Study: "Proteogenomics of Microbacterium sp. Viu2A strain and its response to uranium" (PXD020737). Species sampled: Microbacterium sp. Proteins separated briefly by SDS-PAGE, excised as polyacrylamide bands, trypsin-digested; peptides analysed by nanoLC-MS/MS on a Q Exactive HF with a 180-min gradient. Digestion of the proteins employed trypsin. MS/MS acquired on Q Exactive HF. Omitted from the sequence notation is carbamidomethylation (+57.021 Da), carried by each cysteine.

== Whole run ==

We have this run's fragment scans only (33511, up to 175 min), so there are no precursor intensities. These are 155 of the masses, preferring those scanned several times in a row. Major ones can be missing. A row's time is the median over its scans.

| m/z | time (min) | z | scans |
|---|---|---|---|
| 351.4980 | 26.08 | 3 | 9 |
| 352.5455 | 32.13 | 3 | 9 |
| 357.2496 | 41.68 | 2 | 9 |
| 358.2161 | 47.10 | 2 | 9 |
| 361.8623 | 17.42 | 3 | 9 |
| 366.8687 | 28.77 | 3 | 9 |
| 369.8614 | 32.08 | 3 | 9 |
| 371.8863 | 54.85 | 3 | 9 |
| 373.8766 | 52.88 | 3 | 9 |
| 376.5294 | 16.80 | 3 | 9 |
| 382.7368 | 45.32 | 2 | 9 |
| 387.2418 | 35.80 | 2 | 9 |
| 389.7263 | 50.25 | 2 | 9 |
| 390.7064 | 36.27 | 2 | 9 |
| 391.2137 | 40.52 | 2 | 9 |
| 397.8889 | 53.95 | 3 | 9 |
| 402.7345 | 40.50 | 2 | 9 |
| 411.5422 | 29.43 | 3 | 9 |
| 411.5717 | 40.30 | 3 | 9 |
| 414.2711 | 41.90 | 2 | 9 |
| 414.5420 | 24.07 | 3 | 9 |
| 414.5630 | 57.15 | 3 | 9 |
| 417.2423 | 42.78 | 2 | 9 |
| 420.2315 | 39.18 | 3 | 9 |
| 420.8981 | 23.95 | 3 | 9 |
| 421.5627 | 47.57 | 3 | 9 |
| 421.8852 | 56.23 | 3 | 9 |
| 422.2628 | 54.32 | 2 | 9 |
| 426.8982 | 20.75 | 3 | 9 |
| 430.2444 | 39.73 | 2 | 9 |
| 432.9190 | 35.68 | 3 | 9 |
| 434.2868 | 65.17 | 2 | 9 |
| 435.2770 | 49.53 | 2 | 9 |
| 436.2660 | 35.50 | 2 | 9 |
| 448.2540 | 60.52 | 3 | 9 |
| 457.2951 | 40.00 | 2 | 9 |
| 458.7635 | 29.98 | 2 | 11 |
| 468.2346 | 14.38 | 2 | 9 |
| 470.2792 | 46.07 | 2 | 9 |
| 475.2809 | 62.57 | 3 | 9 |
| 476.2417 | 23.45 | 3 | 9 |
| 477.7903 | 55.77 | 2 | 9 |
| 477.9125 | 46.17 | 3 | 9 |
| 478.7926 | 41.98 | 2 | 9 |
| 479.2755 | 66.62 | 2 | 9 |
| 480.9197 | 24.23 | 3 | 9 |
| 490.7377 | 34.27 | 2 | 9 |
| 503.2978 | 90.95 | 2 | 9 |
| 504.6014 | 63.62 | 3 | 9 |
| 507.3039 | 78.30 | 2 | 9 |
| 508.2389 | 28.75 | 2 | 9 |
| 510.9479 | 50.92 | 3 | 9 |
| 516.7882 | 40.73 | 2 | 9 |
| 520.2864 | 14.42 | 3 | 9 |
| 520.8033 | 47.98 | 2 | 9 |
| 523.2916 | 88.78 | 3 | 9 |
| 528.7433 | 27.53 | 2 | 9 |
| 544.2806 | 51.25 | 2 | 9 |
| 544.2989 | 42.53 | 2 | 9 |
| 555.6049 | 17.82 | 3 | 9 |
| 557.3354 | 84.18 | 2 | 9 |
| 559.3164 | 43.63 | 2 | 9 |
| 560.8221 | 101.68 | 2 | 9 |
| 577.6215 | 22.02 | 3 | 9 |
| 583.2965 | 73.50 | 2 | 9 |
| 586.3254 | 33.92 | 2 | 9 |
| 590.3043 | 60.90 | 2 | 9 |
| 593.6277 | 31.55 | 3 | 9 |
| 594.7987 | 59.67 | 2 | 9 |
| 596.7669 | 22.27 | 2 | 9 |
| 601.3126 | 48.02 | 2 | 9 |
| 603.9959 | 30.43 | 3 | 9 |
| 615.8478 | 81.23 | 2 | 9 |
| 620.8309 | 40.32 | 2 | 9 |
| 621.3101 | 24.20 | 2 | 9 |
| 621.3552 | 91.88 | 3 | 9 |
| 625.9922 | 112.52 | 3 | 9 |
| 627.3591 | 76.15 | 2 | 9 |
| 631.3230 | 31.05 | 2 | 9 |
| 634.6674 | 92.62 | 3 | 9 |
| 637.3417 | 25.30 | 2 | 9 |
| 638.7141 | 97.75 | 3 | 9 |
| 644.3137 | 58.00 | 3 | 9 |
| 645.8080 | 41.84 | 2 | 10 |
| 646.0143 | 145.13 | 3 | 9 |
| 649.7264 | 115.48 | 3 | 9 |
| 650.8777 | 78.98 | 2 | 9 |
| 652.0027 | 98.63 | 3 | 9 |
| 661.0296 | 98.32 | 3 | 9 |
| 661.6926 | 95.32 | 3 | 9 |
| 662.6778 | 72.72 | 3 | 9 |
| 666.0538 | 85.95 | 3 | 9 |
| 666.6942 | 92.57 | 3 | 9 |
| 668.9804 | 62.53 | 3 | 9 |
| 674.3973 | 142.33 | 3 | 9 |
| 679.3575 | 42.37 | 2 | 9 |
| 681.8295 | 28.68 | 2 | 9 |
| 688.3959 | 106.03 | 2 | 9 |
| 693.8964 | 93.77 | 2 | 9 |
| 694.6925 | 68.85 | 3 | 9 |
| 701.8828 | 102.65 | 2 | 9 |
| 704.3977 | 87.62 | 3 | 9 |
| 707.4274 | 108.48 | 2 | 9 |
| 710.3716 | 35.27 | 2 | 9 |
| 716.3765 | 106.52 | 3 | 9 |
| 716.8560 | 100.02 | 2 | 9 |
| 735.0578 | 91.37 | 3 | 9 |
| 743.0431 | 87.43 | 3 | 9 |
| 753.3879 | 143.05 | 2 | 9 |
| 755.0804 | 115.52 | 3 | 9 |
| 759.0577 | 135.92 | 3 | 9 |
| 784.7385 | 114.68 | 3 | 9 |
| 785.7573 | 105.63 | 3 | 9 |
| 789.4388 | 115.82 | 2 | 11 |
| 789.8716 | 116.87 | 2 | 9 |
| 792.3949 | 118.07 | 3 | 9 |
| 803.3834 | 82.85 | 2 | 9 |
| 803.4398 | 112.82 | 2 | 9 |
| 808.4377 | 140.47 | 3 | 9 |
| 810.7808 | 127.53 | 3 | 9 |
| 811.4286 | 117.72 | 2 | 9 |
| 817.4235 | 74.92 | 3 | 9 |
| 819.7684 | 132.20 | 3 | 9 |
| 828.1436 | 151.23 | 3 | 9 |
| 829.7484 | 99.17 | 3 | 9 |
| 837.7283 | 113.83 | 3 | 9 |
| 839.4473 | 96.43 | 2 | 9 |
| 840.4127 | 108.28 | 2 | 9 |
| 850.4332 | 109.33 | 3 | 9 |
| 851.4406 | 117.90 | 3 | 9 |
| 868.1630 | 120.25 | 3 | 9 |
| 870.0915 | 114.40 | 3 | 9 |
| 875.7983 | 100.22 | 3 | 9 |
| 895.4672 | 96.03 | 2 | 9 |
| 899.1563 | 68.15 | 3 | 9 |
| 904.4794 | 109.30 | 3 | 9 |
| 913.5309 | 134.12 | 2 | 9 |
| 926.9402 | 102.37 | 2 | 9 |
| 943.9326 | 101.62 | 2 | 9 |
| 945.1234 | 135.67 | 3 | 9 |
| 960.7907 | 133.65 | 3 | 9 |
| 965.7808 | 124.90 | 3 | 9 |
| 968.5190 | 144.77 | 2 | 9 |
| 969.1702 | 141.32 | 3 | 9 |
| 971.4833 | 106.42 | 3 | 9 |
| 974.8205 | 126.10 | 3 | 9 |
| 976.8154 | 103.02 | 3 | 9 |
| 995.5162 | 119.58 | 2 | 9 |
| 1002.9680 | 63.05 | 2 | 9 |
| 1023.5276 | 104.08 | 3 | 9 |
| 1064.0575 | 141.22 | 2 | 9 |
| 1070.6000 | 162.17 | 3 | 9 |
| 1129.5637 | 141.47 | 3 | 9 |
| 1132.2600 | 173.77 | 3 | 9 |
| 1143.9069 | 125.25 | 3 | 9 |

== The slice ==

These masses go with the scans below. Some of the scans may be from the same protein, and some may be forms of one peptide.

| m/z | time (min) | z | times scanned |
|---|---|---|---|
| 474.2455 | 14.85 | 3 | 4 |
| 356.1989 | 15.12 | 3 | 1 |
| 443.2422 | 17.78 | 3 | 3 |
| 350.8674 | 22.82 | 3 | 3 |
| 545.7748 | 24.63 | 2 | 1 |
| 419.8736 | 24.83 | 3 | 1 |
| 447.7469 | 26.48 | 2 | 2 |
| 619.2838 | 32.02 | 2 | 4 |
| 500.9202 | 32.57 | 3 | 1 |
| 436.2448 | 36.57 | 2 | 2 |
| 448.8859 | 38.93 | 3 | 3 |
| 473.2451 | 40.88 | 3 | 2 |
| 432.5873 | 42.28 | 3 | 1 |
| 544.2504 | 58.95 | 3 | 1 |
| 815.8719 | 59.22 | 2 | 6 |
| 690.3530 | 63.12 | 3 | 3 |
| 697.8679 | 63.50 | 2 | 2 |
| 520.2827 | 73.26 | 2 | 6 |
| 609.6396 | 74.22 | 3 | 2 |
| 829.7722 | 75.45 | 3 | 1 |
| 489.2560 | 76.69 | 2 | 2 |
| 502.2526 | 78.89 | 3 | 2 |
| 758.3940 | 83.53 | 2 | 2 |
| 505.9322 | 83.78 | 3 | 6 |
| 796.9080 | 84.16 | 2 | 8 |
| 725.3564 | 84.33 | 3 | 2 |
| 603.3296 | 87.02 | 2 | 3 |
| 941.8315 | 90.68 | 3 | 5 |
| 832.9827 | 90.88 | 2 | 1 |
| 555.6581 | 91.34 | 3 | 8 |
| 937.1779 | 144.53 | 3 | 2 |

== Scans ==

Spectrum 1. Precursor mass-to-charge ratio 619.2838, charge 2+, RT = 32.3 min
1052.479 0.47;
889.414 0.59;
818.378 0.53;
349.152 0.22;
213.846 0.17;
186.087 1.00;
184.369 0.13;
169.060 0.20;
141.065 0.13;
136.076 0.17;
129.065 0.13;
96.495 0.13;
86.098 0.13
Interpreted peaks: 129.065: AG internal, 136.076: imm(Y), 169.060: b2-NH3, 186.087: b2, 349.152: b3, 818.378: y8, 889.414: y9, 1052.479: y10
Putative peptide: GQYAGGWQGGEK - 90%
Source protein: Glucose-6-phosphate dehydrogenase (zwf, A0ACD4BAP3, Microbacterium maritypicum)

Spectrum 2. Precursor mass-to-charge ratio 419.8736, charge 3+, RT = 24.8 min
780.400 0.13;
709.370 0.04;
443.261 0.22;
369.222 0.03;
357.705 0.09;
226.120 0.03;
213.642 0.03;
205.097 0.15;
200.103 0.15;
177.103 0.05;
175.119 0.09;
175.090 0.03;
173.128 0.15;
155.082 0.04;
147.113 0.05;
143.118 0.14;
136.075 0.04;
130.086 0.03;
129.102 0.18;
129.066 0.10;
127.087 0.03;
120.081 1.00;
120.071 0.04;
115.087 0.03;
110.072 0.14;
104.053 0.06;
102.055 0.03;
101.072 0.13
Interpreted peaks: 101.072: imm(Q), 102.055: imm(E), 104.053: imm(M), 110.072: imm(H), 120.081: imm(F), 129.066: GA internal, 129.102: y1-H2O, 130.086: y1-NH3, 147.113: y1, 177.103: a2, 200.103: QA internal, 205.097: b2, 226.120: PQ internal, 443.261: y4, 709.370: y6, 780.400: y7
Putative peptide: FGAAMAEHPQAK - 90%
Source protein: N5-carboxyaminoimidazole ribonucleotide synthase (purK, A0AAD3X4E4, Microbacterium maritypicum)

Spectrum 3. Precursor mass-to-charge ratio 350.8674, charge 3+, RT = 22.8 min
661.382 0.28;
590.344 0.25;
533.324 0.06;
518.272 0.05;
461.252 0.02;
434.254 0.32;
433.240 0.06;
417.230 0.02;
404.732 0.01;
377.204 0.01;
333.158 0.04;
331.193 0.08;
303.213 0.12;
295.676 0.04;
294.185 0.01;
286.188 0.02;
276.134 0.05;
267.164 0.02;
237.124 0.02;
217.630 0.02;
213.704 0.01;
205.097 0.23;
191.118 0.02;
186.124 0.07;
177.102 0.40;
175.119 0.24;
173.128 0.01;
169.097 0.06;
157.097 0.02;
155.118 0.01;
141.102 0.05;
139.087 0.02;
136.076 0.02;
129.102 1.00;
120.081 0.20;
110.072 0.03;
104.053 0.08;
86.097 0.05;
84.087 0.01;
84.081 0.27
Interpreted peaks: 84.081: imm(K-NH3), 104.053: imm(M), 120.081: imm(F), 129.102: GV-CO internal, 157.097: GV internal, 169.097: b2-NH3, 175.119: y1, 177.102: GF-CO internal, 186.124: b2, 205.097: GF internal, 217.630: y3++, 267.164: y4++, 276.134: GFA internal, 286.188: y2-NH3, 295.676: y5++, 303.213: y2, 331.193: y6++, 333.158: GFAG internal, 404.732: y7++, 417.230: y3-NH3, 433.240: y8++, 434.254: y3, 461.252: b5, 518.272: b6, 533.324: y4, 590.344: y5, 661.382: y6
Putative peptide: GKGFAGVMKR - 99%
Source protein: Large ribosomal subunit protein uL3 (rplC, A0AAJ5V914, Microbacterium maritypicum)

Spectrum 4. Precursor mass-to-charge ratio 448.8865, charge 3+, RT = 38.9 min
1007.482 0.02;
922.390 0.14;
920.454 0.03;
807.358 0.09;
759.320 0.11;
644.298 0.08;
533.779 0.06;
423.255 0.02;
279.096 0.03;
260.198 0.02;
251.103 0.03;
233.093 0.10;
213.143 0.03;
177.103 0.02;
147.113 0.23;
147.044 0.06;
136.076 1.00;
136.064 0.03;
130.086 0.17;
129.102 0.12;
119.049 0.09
Interpreted peaks: 129.102: y1-H2O, 130.086: y1-NH3, 136.076: imm(Y), 147.113: y1, 251.103: a2, 260.198: y2, 279.096: b2, 423.255: y3, 533.779: y9++, 807.358: b7, 922.390: b8
Putative peptide: YDTGDRVDYIK - 99%
Source protein: UTP--glucose-1-phosphate uridylyltransferase (galU, A0AAD3X3Z9, Microbacterium maritypicum)

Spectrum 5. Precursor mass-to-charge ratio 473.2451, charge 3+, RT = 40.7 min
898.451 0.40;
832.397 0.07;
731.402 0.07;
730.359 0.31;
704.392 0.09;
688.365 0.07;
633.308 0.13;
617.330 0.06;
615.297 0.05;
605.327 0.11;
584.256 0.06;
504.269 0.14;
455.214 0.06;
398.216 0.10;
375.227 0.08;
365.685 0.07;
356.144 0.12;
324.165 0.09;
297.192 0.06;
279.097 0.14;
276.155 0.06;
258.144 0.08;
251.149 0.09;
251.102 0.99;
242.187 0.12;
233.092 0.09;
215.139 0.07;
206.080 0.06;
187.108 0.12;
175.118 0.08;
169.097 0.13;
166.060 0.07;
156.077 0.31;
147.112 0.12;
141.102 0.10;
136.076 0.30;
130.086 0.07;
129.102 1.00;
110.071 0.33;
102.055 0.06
Interpreted peaks: 102.055: imm(E), 129.102: y1-H2O, 130.086: y1-NH3, 136.076: imm(Y), 141.102: PA-CO internal, 147.112: y1, 169.097: PA internal, 242.187: LK internal, 251.102: a2, 258.144: y2-H2O, 276.155: y2, 279.097: b2, 297.192: KPA internal, 356.144: PEE internal, 365.685: y6++, 375.227: y3, 455.214: PEEV internal, 504.269: y4, 584.256: PEEVE internal, 615.297: y5-H2O, 617.330: b5, 633.308: y5, 688.365: b6, 730.359: y6, 898.451: y8
Putative peptide: DYLKPAPEEVEK - 99%
Source protein: Extracellular solute-binding protein (PWF71_13310, A0AAJ5V9D1, Microbacterium maritypicum)

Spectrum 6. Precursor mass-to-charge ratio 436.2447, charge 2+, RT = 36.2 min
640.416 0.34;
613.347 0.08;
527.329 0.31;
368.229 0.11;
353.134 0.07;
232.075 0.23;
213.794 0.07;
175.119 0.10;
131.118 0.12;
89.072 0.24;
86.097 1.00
Interpreted peaks: 86.097: imm(L/I), 175.119: y1, 232.075: b2, 368.229: y3-NH3, 527.329: y5, 640.416: y6
Putative peptide: ACIAAPIR - 90%
Source protein: IclR family transcriptional regulator (F6W70_14975, A0AAD3X1U8, Microbacterium maritypicum)

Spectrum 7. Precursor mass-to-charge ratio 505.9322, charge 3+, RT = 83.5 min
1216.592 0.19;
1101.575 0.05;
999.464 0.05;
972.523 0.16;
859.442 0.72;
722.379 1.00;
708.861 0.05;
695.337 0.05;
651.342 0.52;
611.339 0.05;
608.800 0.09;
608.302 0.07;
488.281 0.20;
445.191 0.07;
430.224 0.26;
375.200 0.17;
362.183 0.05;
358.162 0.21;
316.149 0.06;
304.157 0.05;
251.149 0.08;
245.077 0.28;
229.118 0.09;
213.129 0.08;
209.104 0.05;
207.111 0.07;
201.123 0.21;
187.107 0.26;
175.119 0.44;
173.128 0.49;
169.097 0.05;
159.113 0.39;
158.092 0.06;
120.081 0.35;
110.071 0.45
Interpreted peaks: 110.071: imm(H), 158.092: y1-NH3, 159.113: a2, 169.097: b2-H2O, 173.128: SI-CO internal, 175.119: y1, 187.107: b2, 201.123: SI internal, 209.104: HA internal, 229.118: ID internal, 245.077: DE internal, 251.149: LH internal, 304.157: y2, 316.149: SID internal, 358.162: IDE internal, 375.200: y3, 430.224: y7++, 445.191: SIDE internal, 488.281: y4, 608.800: y10++, 651.342: y5, 708.861: y12++, 722.379: y6, 859.442: y7, 972.523: y8, 1101.575: y9, 1216.592: y10
Putative peptide: VSIDELHAYLAER - 99%
Source protein: Glycine--tRNA ligase (NMQ05_16380, A0ACD4B4R8, Microbacterium maritypicum)

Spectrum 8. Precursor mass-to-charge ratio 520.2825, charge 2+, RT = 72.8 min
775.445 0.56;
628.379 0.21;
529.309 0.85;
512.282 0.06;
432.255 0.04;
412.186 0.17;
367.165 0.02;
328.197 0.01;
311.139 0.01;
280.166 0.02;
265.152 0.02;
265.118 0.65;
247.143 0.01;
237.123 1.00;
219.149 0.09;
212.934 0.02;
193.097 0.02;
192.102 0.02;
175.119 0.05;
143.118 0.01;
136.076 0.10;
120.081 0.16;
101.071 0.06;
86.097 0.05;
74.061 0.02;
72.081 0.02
Interpreted peaks: 72.081: imm(V), 74.061: a1, 86.097: imm(L/I), 120.081: imm(F), 136.076: imm(Y), 175.119: y1, 219.149: FV-CO internal, 237.123: a2, 247.143: FV internal, 265.118: b2, 311.139: YF internal, 328.197: y3-NH3, 412.186: b3, 432.255: y4, 512.282: y5-NH3, 529.309: y5, 628.379: y6, 775.445: y7
Putative peptide: TYFVPSLGR - 99%
Source protein: 50S ribosomal protein L28 (rpmB, A0ACD4B566, Microbacterium maritypicum)

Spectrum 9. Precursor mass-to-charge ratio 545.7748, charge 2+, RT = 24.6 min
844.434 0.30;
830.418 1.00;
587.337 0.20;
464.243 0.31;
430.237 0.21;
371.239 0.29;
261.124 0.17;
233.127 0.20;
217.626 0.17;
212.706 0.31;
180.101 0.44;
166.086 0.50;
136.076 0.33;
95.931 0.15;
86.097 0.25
Interpreted peaks: 136.076: imm(Y), 233.127: a2, 261.124: b2, 464.243: y8++, 830.418: y7
Putative peptide: YPPEEVQTK - 90%
Source protein: DNA ligase (ligA1, A0A4Y4B5C3, Microbacterium maritypicum)

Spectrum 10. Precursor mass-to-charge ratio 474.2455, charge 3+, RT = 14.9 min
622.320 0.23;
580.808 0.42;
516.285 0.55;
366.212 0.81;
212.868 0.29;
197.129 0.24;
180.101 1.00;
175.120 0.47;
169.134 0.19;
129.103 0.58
Interpreted peaks: 175.120: y1, 197.129: b2-CH4SO, 366.212: y6++, 516.285: y9++, 580.808: y10++
Putative peptide: LM[Oxidation]EKGDTGRLER - 90%
Source protein: UTP--glucose-1-phosphate uridylyltransferase (galU, A0AAD3X3Z9, Microbacterium maritypicum)

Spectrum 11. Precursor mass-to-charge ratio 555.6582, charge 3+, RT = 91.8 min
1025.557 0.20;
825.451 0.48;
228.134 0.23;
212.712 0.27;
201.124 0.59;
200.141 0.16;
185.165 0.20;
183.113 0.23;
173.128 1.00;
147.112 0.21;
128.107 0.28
Interpreted peaks: 147.112: y1, 173.128: a2, 183.113: b2-H2O, 200.141: LN-CO internal, 201.124: b2, 228.134: LN internal, 825.451: y7, 1025.557: y9
Putative peptide: VTVLNLTVHAIDIEK - 90%
Source protein: Large ribosomal subunit protein uL3 (rplC, A0AAJ5V914, Microbacterium maritypicum)

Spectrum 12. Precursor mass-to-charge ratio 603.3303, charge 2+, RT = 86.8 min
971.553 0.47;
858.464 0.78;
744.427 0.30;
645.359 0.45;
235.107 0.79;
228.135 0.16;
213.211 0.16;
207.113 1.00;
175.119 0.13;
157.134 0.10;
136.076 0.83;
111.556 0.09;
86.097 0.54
Interpreted peaks: 86.097: imm(L/I), 136.076: imm(Y), 175.119: y1, 207.113: a2, 228.135: LN internal, 235.107: b2, 645.359: y5, 744.427: y6, 858.464: y7, 971.553: y8
Putative peptide: AYLNVDEIIR - 99%
Source protein: Pyruvate carboxylase (F6W70_10440, A0AAD3X5Q4, Microbacterium maritypicum)

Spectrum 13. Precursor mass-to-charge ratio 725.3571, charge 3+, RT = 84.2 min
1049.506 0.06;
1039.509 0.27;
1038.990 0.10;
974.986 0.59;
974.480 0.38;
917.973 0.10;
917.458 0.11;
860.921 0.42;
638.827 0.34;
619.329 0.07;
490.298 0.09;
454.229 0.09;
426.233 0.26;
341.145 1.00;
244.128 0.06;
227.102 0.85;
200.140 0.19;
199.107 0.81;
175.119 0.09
Interpreted peaks: 175.119: y1, 199.107: a2, 227.102: b2, 341.145: b3, 426.233: a4, 454.229: b4, 490.298: y4, 638.827: y11++, 860.921: y15++, 917.458: y16++, 974.480: y17++, 974.986: y17++ isotope, 1049.506: y9
Putative peptide: PENISLEDARTEAEELTTR - 99%
Source protein: DNA ligase (ligA1, A0A4Y4B5C3, Microbacterium maritypicum)

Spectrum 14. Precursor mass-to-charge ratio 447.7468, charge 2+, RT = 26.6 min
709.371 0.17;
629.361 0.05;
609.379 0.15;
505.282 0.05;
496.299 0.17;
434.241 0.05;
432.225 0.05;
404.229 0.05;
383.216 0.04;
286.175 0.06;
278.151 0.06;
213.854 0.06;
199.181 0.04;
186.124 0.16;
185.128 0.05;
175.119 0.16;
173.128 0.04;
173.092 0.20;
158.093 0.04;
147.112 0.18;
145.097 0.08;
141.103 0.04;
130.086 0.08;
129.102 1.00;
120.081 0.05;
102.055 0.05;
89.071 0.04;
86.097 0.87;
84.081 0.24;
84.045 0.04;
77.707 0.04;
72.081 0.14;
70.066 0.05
Against scan 3, this peptide measures about 156.10 Da lighter. The peaks in common include that scan's b2. Shifted by that mass: that scan's y2 to 147.112 (y1 here), y3 to 278.151 (y2 here), y5 to 434.241 (y4 here), y6 to 505.282 (y5 here).
Interpreted peaks: 72.081: imm(V), 84.081: imm(K-NH3), 120.081: imm(F), 129.102: y1-H2O, 130.086: y1-NH3, 147.112: y1, 186.124: b2, 278.151: y2, 404.229: KGFA internal, 434.241: y4, 505.282: y5, 709.371: y7
Putative peptide: GKGFAGVMK - 99%
Source protein: Large ribosomal subunit protein uL3 (rplC, A0AAJ5V914, Microbacterium maritypicum)

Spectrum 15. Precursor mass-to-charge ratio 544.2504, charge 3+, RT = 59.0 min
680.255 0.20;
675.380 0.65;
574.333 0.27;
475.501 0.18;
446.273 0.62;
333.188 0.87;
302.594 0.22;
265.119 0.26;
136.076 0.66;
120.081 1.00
Interpreted peaks: 120.081: imm(F), 136.076: imm(Y), 265.119: a2, 333.188: y3, 446.273: y4, 574.333: y5, 675.380: y6, 680.255: b6
Putative peptide: YEGSQDFETQLGTR - 90%
Source protein: Extracellular solute-binding protein (PWF71_13310, A0AAJ5V9D1, Microbacterium maritypicum)

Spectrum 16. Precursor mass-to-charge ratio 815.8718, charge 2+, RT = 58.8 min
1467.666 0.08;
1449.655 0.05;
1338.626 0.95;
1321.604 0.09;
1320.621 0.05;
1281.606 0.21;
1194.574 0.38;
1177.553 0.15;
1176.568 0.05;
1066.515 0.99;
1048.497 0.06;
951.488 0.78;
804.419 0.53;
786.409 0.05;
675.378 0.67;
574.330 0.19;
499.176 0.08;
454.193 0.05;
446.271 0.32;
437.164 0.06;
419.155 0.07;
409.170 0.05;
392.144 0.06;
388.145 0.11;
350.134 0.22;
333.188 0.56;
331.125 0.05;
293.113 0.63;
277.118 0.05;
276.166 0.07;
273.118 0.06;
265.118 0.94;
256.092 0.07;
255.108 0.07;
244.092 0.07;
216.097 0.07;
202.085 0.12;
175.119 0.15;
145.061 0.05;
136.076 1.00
The same neutral mass as scan 15, in a different charge state and at about the same time. Recurring here: scan 15's y3, y4, y5 and y6.
Interpreted peaks: 136.076: imm(Y), 145.061: GS internal, 175.119: y1, 216.097: SQ internal, 244.092: QD internal, 255.108: GSQ-H2O internal, 265.118: a2, 273.118: GSQ internal, 276.166: y2, 277.118: FE internal, 293.113: b2, 331.125: SQD internal, 333.188: y3, 350.134: b3, 388.145: GSQD internal, 392.144: DFE internal, 409.170: a4, 419.155: b4-H2O, 437.164: b4, 446.271: y4, 574.330: y5, 675.378: y6, 786.409: y7-H2O, 804.419: y7, 951.488: y8, 1048.497: y9-H2O, 1066.515: y9, 1176.568: y10-H2O, 1177.553: y10-NH3, 1194.574: y10, 1281.606: y11, 1320.621: y12-H2O, 1321.604: y12-NH3, 1338.626: y12, 1449.655: y13-H2O, 1467.666: y13
Putative peptide: YEGSQDFETQLGTR - 99%
Source protein: Extracellular solute-binding protein (PWF71_13310, A0AAJ5V9D1, Microbacterium maritypicum)

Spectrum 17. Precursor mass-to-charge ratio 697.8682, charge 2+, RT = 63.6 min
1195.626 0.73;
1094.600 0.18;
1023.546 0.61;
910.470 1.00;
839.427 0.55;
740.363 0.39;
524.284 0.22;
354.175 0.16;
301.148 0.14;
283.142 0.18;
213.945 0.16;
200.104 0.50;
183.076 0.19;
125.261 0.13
Interpreted peaks: 183.076: b2-NH3, 200.104: b2, 283.142: b3-H2O, 301.148: b3, 354.175: b4-H2O, 524.284: y4, 740.363: y6, 839.427: y7, 910.470: y8, 1023.546: y9, 1094.600: y10, 1195.626: y11
Putative peptide: AQTALAVTDTTFR - 99%
Source protein: Pyruvate carboxylase (F6W70_10440, A0AAD3X5Q4, Microbacterium maritypicum)

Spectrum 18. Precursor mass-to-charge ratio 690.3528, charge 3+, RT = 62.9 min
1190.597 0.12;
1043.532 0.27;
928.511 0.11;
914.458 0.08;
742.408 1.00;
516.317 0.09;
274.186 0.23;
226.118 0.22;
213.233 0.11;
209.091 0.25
Interpreted peaks: 226.118: b2-NH3, 274.186: y2, 516.317: y4, 742.408: y6, 928.511: y8, 1043.532: y9, 1190.597: y10
Putative peptide: NKNAISNHFDSVPELEVR - 90%
Source protein: UTP--glucose-1-phosphate uridylyltransferase (galU, A0AAD3X3Z9, Microbacterium maritypicum)

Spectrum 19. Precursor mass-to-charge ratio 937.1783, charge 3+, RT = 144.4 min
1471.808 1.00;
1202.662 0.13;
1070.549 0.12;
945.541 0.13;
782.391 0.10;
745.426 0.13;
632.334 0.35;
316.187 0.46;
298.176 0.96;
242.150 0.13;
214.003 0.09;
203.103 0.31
Interpreted peaks: 203.103: b2, 242.150: LQ internal, 298.176: b3-H2O, 316.187: b3, 632.334: y6, 745.426: y7, 945.541: y9, 1070.549: y21++, 1202.662: y12, 1471.808: y15
Putative peptide: TTLLQLADTLMHPTAGTVTVLGETLGR - 90%
Source protein: ABC transporter ATP-binding protein (NMQ05_08180, A0ACD4BAW6, Microbacterium maritypicum)

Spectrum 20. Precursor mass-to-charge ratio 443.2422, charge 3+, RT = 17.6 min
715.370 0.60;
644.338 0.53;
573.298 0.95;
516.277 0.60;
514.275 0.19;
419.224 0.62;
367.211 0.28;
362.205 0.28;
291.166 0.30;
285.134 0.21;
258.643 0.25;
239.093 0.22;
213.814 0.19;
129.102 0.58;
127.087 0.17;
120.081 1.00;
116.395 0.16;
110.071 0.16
Interpreted peaks: 110.071: imm(H), 120.081: imm(F), 129.102: y1-H2O, 258.643: y6++, 285.134: HF internal, 291.166: y3, 362.205: y4, 367.211: b3, 419.224: y5, 514.275: b4, 516.277: y6, 573.298: y7, 644.338: y8, 715.370: y9
Putative peptide: KTHFVAAGPGAGSK - 99%
Source protein: DNA ligase (ligA1, A0A4Y4B5C3, Microbacterium maritypicum)

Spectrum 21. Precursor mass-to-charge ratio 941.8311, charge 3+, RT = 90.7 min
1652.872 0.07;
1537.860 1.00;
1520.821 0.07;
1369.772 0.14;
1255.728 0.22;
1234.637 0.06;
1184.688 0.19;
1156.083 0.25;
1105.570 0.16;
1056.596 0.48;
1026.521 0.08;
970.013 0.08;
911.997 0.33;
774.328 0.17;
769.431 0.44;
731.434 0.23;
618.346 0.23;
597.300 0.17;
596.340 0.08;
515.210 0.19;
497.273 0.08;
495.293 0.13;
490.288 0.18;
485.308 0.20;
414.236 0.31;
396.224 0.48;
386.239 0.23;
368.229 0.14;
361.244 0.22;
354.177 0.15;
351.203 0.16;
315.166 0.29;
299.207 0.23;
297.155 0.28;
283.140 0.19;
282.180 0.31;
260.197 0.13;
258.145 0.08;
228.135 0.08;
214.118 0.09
Interpreted peaks: 214.118: GGV internal, 228.135: LGG internal, 258.145: SLG internal, 260.197: y2, 282.180: b3-H2O, 283.140: PAN internal, 315.166: AKD internal, 354.177: PANA internal, 361.244: y3, 386.239: a5, 396.224: b5-H2O, 414.236: b5, 490.288: y4, 495.293: b6-H2O, 596.340: b7-H2O, 597.300: PANAKD internal, 618.346: y5, 731.434: y6, 769.431: y14++, 911.997: y17++, 1056.596: y9, 1105.570: y21++, 1156.083: y22++, 1184.688: y10, 1255.728: y11, 1369.772: y12, 1520.821: y14-NH3, 1537.860: y14, 1652.872: y15
Putative peptide: VSLGGVTSANN[Deamidated]GLDPANAKDPILQETIK - 85% or VSLGGVTSAN[Deamidated]NGLDPANAKDPILQETIK - 10%
The fragments leave the site open.
Source protein: Extracellular solute-binding protein (PWF71_13310, A0AAJ5V9D1, Microbacterium maritypicum)

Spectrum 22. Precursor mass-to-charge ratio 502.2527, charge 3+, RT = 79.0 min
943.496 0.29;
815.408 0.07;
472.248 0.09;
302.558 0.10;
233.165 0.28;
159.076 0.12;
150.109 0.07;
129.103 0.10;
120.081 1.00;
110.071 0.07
Interpreted peaks: 120.081: imm(F), 129.103: y1-H2O, 233.165: a2, 472.248: y7++, 943.496: y7
Putative peptide: FLGEDPWERLDK - 60%
Source protein: Pyruvate carboxylase (F6W70_10440, A0AAD3X5Q4, Microbacterium maritypicum), if the peptide is right

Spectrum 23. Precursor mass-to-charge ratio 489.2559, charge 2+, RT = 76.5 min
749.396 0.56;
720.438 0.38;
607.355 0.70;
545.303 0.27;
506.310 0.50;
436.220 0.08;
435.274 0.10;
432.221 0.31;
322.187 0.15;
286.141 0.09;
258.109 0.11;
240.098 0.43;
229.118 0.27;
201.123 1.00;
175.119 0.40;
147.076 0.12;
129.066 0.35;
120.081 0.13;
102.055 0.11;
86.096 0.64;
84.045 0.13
Interpreted peaks: 84.045: imm(E-H2O), 86.096: imm(L/I), 102.055: imm(E), 120.081: imm(F), 129.066: GA internal, 175.119: y1, 201.123: a2, 229.118: b2, 240.098: GAE-H2O internal, 258.109: GAE internal, 286.141: b3, 432.221: y4, 545.303: y5, 749.396: y7
Putative peptide: DLGFLGAER - 99%
Source protein: Potassium-transporting ATPase subunit KdpC (kdpC, A0ACD4B757, Microbacterium maritypicum)

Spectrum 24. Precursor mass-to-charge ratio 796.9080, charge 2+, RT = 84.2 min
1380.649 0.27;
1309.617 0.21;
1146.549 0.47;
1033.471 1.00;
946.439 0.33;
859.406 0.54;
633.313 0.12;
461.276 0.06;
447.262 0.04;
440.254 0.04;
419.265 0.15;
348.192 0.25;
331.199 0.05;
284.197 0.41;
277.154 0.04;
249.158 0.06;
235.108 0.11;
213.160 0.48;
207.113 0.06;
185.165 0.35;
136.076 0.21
Interpreted peaks: 136.076: imm(Y), 185.165: a2, 207.113: AY-CO internal, 213.160: b2, 235.108: AY internal, 249.158: YL-CO internal, 277.154: YL internal, 284.197: b3, 348.192: LAY internal, 419.265: a4, 447.262: b4, 461.276: LAYL internal, 633.313: y5, 859.406: y7, 946.439: y8, 1033.471: y9, 1146.549: y10, 1309.617: y11, 1380.649: y12
Putative peptide: VLAYLSSPEWANSR - 99%
Source protein: Extracellular solute-binding protein (PWF71_13310, A0AAJ5V9D1, Microbacterium maritypicum)

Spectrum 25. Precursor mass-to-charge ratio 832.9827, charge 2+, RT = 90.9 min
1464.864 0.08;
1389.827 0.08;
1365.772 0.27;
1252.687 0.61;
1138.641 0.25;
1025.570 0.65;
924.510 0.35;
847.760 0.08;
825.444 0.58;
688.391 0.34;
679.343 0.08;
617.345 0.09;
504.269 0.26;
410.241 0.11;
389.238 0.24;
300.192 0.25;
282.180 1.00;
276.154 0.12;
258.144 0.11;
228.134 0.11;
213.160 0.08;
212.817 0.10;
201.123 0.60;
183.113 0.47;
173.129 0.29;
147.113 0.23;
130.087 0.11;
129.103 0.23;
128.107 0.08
Same neutral mass as scan 11, at another charge. The peaks in common include scan 11's b2, y1, y7 and y9.
Interpreted peaks: 129.103: y1-H2O, 130.087: y1-NH3, 147.113: y1, 173.129: a2, 183.113: b2-H2O, 201.123: b2, 213.160: VL internal, 228.134: LN internal, 258.144: y2-H2O, 276.154: y2, 282.180: b3-H2O, 300.192: b3, 389.238: y3, 504.269: y4, 617.345: y5, 688.391: y6, 825.444: y7, 924.510: y8, 1025.570: y9, 1138.641: y10, 1252.687: y11, 1365.772: y12, 1389.827: b13, 1464.864: y13
Putative peptide: VTVLNLTVHAIDIEK - 99%
Source protein: Large ribosomal subunit protein uL3 (rplC, A0AAJ5V914, Microbacterium maritypicum)

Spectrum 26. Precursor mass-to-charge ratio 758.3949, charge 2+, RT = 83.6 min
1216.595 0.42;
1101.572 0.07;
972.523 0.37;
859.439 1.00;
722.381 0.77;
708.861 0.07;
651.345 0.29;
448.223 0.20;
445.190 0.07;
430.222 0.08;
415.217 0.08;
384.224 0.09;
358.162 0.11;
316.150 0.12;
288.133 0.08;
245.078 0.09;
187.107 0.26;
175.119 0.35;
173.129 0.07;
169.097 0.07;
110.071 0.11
The same neutral mass as scan 7, at another charge and at about the same time. Shared peaks include that scan's y5, y6, y7, y7++, y8, y9, y10 and y12++.
Interpreted peaks: 110.071: imm(H), 169.097: b2-H2O, 175.119: y1, 187.107: b2, 245.078: DE internal, 316.150: SID internal, 358.162: IDE internal, 415.217: b4, 430.222: y7++, 445.190: SIDE internal, 651.345: y5, 708.861: y12++, 722.381: y6, 859.439: y7, 972.523: y8, 1101.572: y9, 1216.595: y10
Putative peptide: VSIDELHAYLAER - 99%
Source protein: Glycine--tRNA ligase (NMQ05_16380, A0ACD4B4R8, Microbacterium maritypicum)

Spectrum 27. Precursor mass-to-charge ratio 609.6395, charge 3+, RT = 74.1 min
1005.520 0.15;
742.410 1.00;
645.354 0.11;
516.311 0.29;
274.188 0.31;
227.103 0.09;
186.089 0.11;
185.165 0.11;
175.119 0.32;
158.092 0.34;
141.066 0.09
Compared with scan 18, the neutral mass is about 242.14 Da lighter. The peaks in common include scan 18's y2, y4 and y6.
Interpreted peaks: 158.092: a2, 175.119: y1, 186.089: b2, 227.103: PE internal, 274.188: y2, 516.311: y4, 645.354: y5, 742.410: y6
Putative peptide: NAISNHFDSVPELEVR - 90%
Source protein: UTP--glucose-1-phosphate uridylyltransferase (galU, A0AAD3X3Z9, Microbacterium maritypicum)

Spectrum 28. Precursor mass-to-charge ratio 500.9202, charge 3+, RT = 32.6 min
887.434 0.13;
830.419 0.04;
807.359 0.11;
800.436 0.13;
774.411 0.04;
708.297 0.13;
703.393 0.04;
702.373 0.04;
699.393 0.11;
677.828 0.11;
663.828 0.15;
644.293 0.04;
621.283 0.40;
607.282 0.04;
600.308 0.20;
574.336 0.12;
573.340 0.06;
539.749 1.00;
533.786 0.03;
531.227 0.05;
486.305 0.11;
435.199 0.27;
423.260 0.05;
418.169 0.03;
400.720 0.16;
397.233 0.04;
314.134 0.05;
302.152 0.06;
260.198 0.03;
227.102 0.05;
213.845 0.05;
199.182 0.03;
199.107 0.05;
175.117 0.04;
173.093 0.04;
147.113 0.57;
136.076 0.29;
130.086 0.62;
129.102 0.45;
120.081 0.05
Compared with scan 4, the neutral mass is about 156.10 Da heavier. The peaks in common include scan 4's y1, y2, y3 and y9++. Shifted by that mass: that scan's b2 to 435.199 (b3 here).
Interpreted peaks: 129.102: y1-H2O, 130.086: y1-NH3, 136.076: imm(Y), 147.113: y1, 260.198: y2, 397.233: y6++, 418.169: b3-NH3, 423.260: y3, 435.199: b3, 531.227: b9-NH3++, 533.786: y9++, 539.749: b9++, 621.283: b10++, 663.828: y11-H2O++, 677.828: b11++, 708.297: b6
Putative peptide: RYDTGDRVDYIK - 90%
Source protein: UTP--glucose-1-phosphate uridylyltransferase (galU, A0AAD3X3Z9, Microbacterium maritypicum)

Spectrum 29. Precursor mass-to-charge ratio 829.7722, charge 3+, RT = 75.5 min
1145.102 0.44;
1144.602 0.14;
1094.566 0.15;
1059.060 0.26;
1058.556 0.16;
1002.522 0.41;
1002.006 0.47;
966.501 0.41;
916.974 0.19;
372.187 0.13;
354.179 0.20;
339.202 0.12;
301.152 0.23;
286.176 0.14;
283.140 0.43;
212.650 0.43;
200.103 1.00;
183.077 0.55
Interpreted peaks: 183.077: b2-NH3, 200.103: b2, 283.140: b3-H2O, 286.176: TAL internal, 301.152: b3, 354.179: b4-H2O, 372.187: b4, 916.974: y16++, 966.501: y17++, 1002.006: y18++, 1058.556: y19++, 1059.060: y19++ isotope, 1094.566: y10-NH3, 1144.602: y21++
Putative peptide: AQTALAVTDTTFRDAHQSLLATR - 90%
Source protein: Pyruvate carboxylase (F6W70_10440, A0AAD3X5Q4, Microbacterium maritypicum)

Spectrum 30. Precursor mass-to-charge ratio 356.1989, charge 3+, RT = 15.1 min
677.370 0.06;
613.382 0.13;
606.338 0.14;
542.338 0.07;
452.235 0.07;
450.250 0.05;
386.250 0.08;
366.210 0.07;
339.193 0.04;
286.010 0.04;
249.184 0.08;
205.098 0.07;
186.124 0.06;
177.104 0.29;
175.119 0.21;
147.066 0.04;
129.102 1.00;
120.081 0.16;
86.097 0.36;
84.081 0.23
Compared with scan 3, this peptide measures about 15.99 Da heavier. Recurring here: scan 3's b2 and y1. Shifted by that mass, divided by the ion's charge: scan 3's y3 to 450.250, y5 to 606.338, y6 to 677.370, y6++ to 339.193.
Interpreted peaks: 84.081: imm(K-NH3), 120.081: imm(F), 175.119: y1, 186.124: b2, 339.193: y6++, 386.250: y3-CH4SO, 450.250: y3, 542.338: y5-CH4SO, 606.338: y5, 613.382: y6-CH4SO, 677.370: y6
Putative peptide: GKGFAGVM[Oxidation]KR - 99%
Source protein: Large ribosomal subunit protein uL3 (rplC, A0AAJ5V914, Microbacterium maritypicum)

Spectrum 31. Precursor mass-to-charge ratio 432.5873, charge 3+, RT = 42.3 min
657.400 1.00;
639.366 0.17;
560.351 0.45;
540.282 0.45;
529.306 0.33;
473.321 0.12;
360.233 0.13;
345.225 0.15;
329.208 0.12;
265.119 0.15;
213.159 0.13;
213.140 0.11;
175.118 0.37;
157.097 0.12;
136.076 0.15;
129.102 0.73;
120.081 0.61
Interpreted peaks: 120.081: imm(F), 129.102: y1-H2O, 136.076: imm(Y), 265.119: TY internal, 329.208: y6++, 360.233: y3, 473.321: y4, 540.282: b4, 560.351: y5, 657.400: y6
Putative peptide: KTYFVPSLGRK - 99%
Source protein: 50S ribosomal protein L28 (rpmB, A0ACD4B566, Microbacterium maritypicum)

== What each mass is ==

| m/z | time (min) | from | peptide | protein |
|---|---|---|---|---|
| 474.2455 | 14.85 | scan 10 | LM[Oxidation]EKGDTGRLER | galU |
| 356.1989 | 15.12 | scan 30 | GKGFAGVM[Oxidation]KR | rplC |
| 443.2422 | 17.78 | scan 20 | KTHFVAAGPGAGSK | ligA1 |
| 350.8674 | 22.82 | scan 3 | GKGFAGVMKR | rplC |
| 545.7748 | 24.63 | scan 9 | YPPEEVQTK | ligA1 |
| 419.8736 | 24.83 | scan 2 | FGAAMAEHPQAK | purK |
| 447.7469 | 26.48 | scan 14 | GKGFAGVMK | rplC |
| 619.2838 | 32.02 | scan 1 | GQYAGGWQGGEK | zwf |
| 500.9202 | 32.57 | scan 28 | RYDTGDRVDYIK | galU |
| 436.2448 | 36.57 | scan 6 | ACIAAPIR | IclR family transcriptional regulator (A0AAD3X1U8) |
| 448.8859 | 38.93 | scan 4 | YDTGDRVDYIK | galU |
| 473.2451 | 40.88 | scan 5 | DYLKPAPEEVEK | Extracellular solute-binding protein (A0AAJ5V9D1) |
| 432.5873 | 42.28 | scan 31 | KTYFVPSLGRK | rpmB |
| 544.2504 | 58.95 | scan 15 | YEGSQDFETQLGTR | Extracellular solute-binding protein (A0AAJ5V9D1) |
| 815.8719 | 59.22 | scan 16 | YEGSQDFETQLGTR | Extracellular solute-binding protein (A0AAJ5V9D1) |
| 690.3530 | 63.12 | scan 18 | NKNAISNHFDSVPELEVR | galU |
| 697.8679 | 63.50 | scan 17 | AQTALAVTDTTFR | Pyruvate carboxylase (A0AAD3X5Q4) |
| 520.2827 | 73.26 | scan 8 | TYFVPSLGR | rpmB |
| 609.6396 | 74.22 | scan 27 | NAISNHFDSVPELEVR | galU |
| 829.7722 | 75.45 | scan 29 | AQTALAVTDTTFRDAHQSLLATR | Pyruvate carboxylase (A0AAD3X5Q4) |
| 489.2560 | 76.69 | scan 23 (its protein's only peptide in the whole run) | DLGFLGAER | kdpC (rests on one peptide) |
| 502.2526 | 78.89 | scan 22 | FLGEDPWERLDK (uncertain) | Pyruvate carboxylase (A0AAD3X5Q4), if the peptide is right |
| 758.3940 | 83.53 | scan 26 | VSIDELHAYLAER | Glycine--tRNA ligase (A0ACD4B4R8) |
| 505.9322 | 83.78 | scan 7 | VSIDELHAYLAER | Glycine--tRNA ligase (A0ACD4B4R8) |
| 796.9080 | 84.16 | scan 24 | VLAYLSSPEWANSR | Extracellular solute-binding protein (A0AAJ5V9D1) |
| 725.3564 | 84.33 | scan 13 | PENISLEDARTEAEELTTR | ligA1 |
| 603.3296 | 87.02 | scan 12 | AYLNVDEIIR | Pyruvate carboxylase (A0AAD3X5Q4) |
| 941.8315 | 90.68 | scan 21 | VSLGGVTSANN[Deamidated]GLDPANAKDPILQETIK (site uncertain) | Extracellular solute-binding protein (A0AAJ5V9D1) |
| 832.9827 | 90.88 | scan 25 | VTVLNLTVHAIDIEK | rplC |
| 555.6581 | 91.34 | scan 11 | VTVLNLTVHAIDIEK | rplC |
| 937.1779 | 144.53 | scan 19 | TTLLQLADTLMHPTAGTVTVLGETLGR | ABC transporter ATP-binding protein (A0ACD4BAW6) |

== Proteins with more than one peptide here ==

- Scans 3, 11, 14, 25 and 30: 3 peptides of Large ribosomal subunit protein uL3 (rplC, A0AAJ5V914, Microbacterium maritypicum). These scans cover residues 124-133 and 179-193 of its 219 residues.
- Scans 4, 10, 18, 27 and 28: 5 peptides of UTP--glucose-1-phosphate uridylyltransferase (galU, A0AAD3X3Z9, Microbacterium maritypicum). These scans cover residues 61-90 and 257-268 of its 295 residues.
- Scans 5, 15, 16, 21 and 24: 4 peptides of Extracellular solute-binding protein (PWF71_13310, A0AAJ5V9D1, Microbacterium maritypicum). These scans cover residues 76-89, 114-125 and 344-385 of its 438 residues.
- Scans 8 and 31: 2 peptides of 50S ribosomal protein L28 (rpmB, A0ACD4B566, Microbacterium maritypicum). These scans cover residues 36-46 of its 78 residues.
- Scans 9, 13 and 20: 3 peptides of DNA ligase (ligA1, A0A4Y4B5C3, Microbacterium maritypicum). These scans cover residues 2-20, 360-368 and 729-742 of its 777 residues.
- Scans 12, 17 and 29: 3 peptides of Pyruvate carboxylase (F6W70_10440, A0AAD3X5Q4, Microbacterium maritypicum). These scans cover residues 60-69 and 525-547 of its 1135 residues. Scan 22 may belong here too.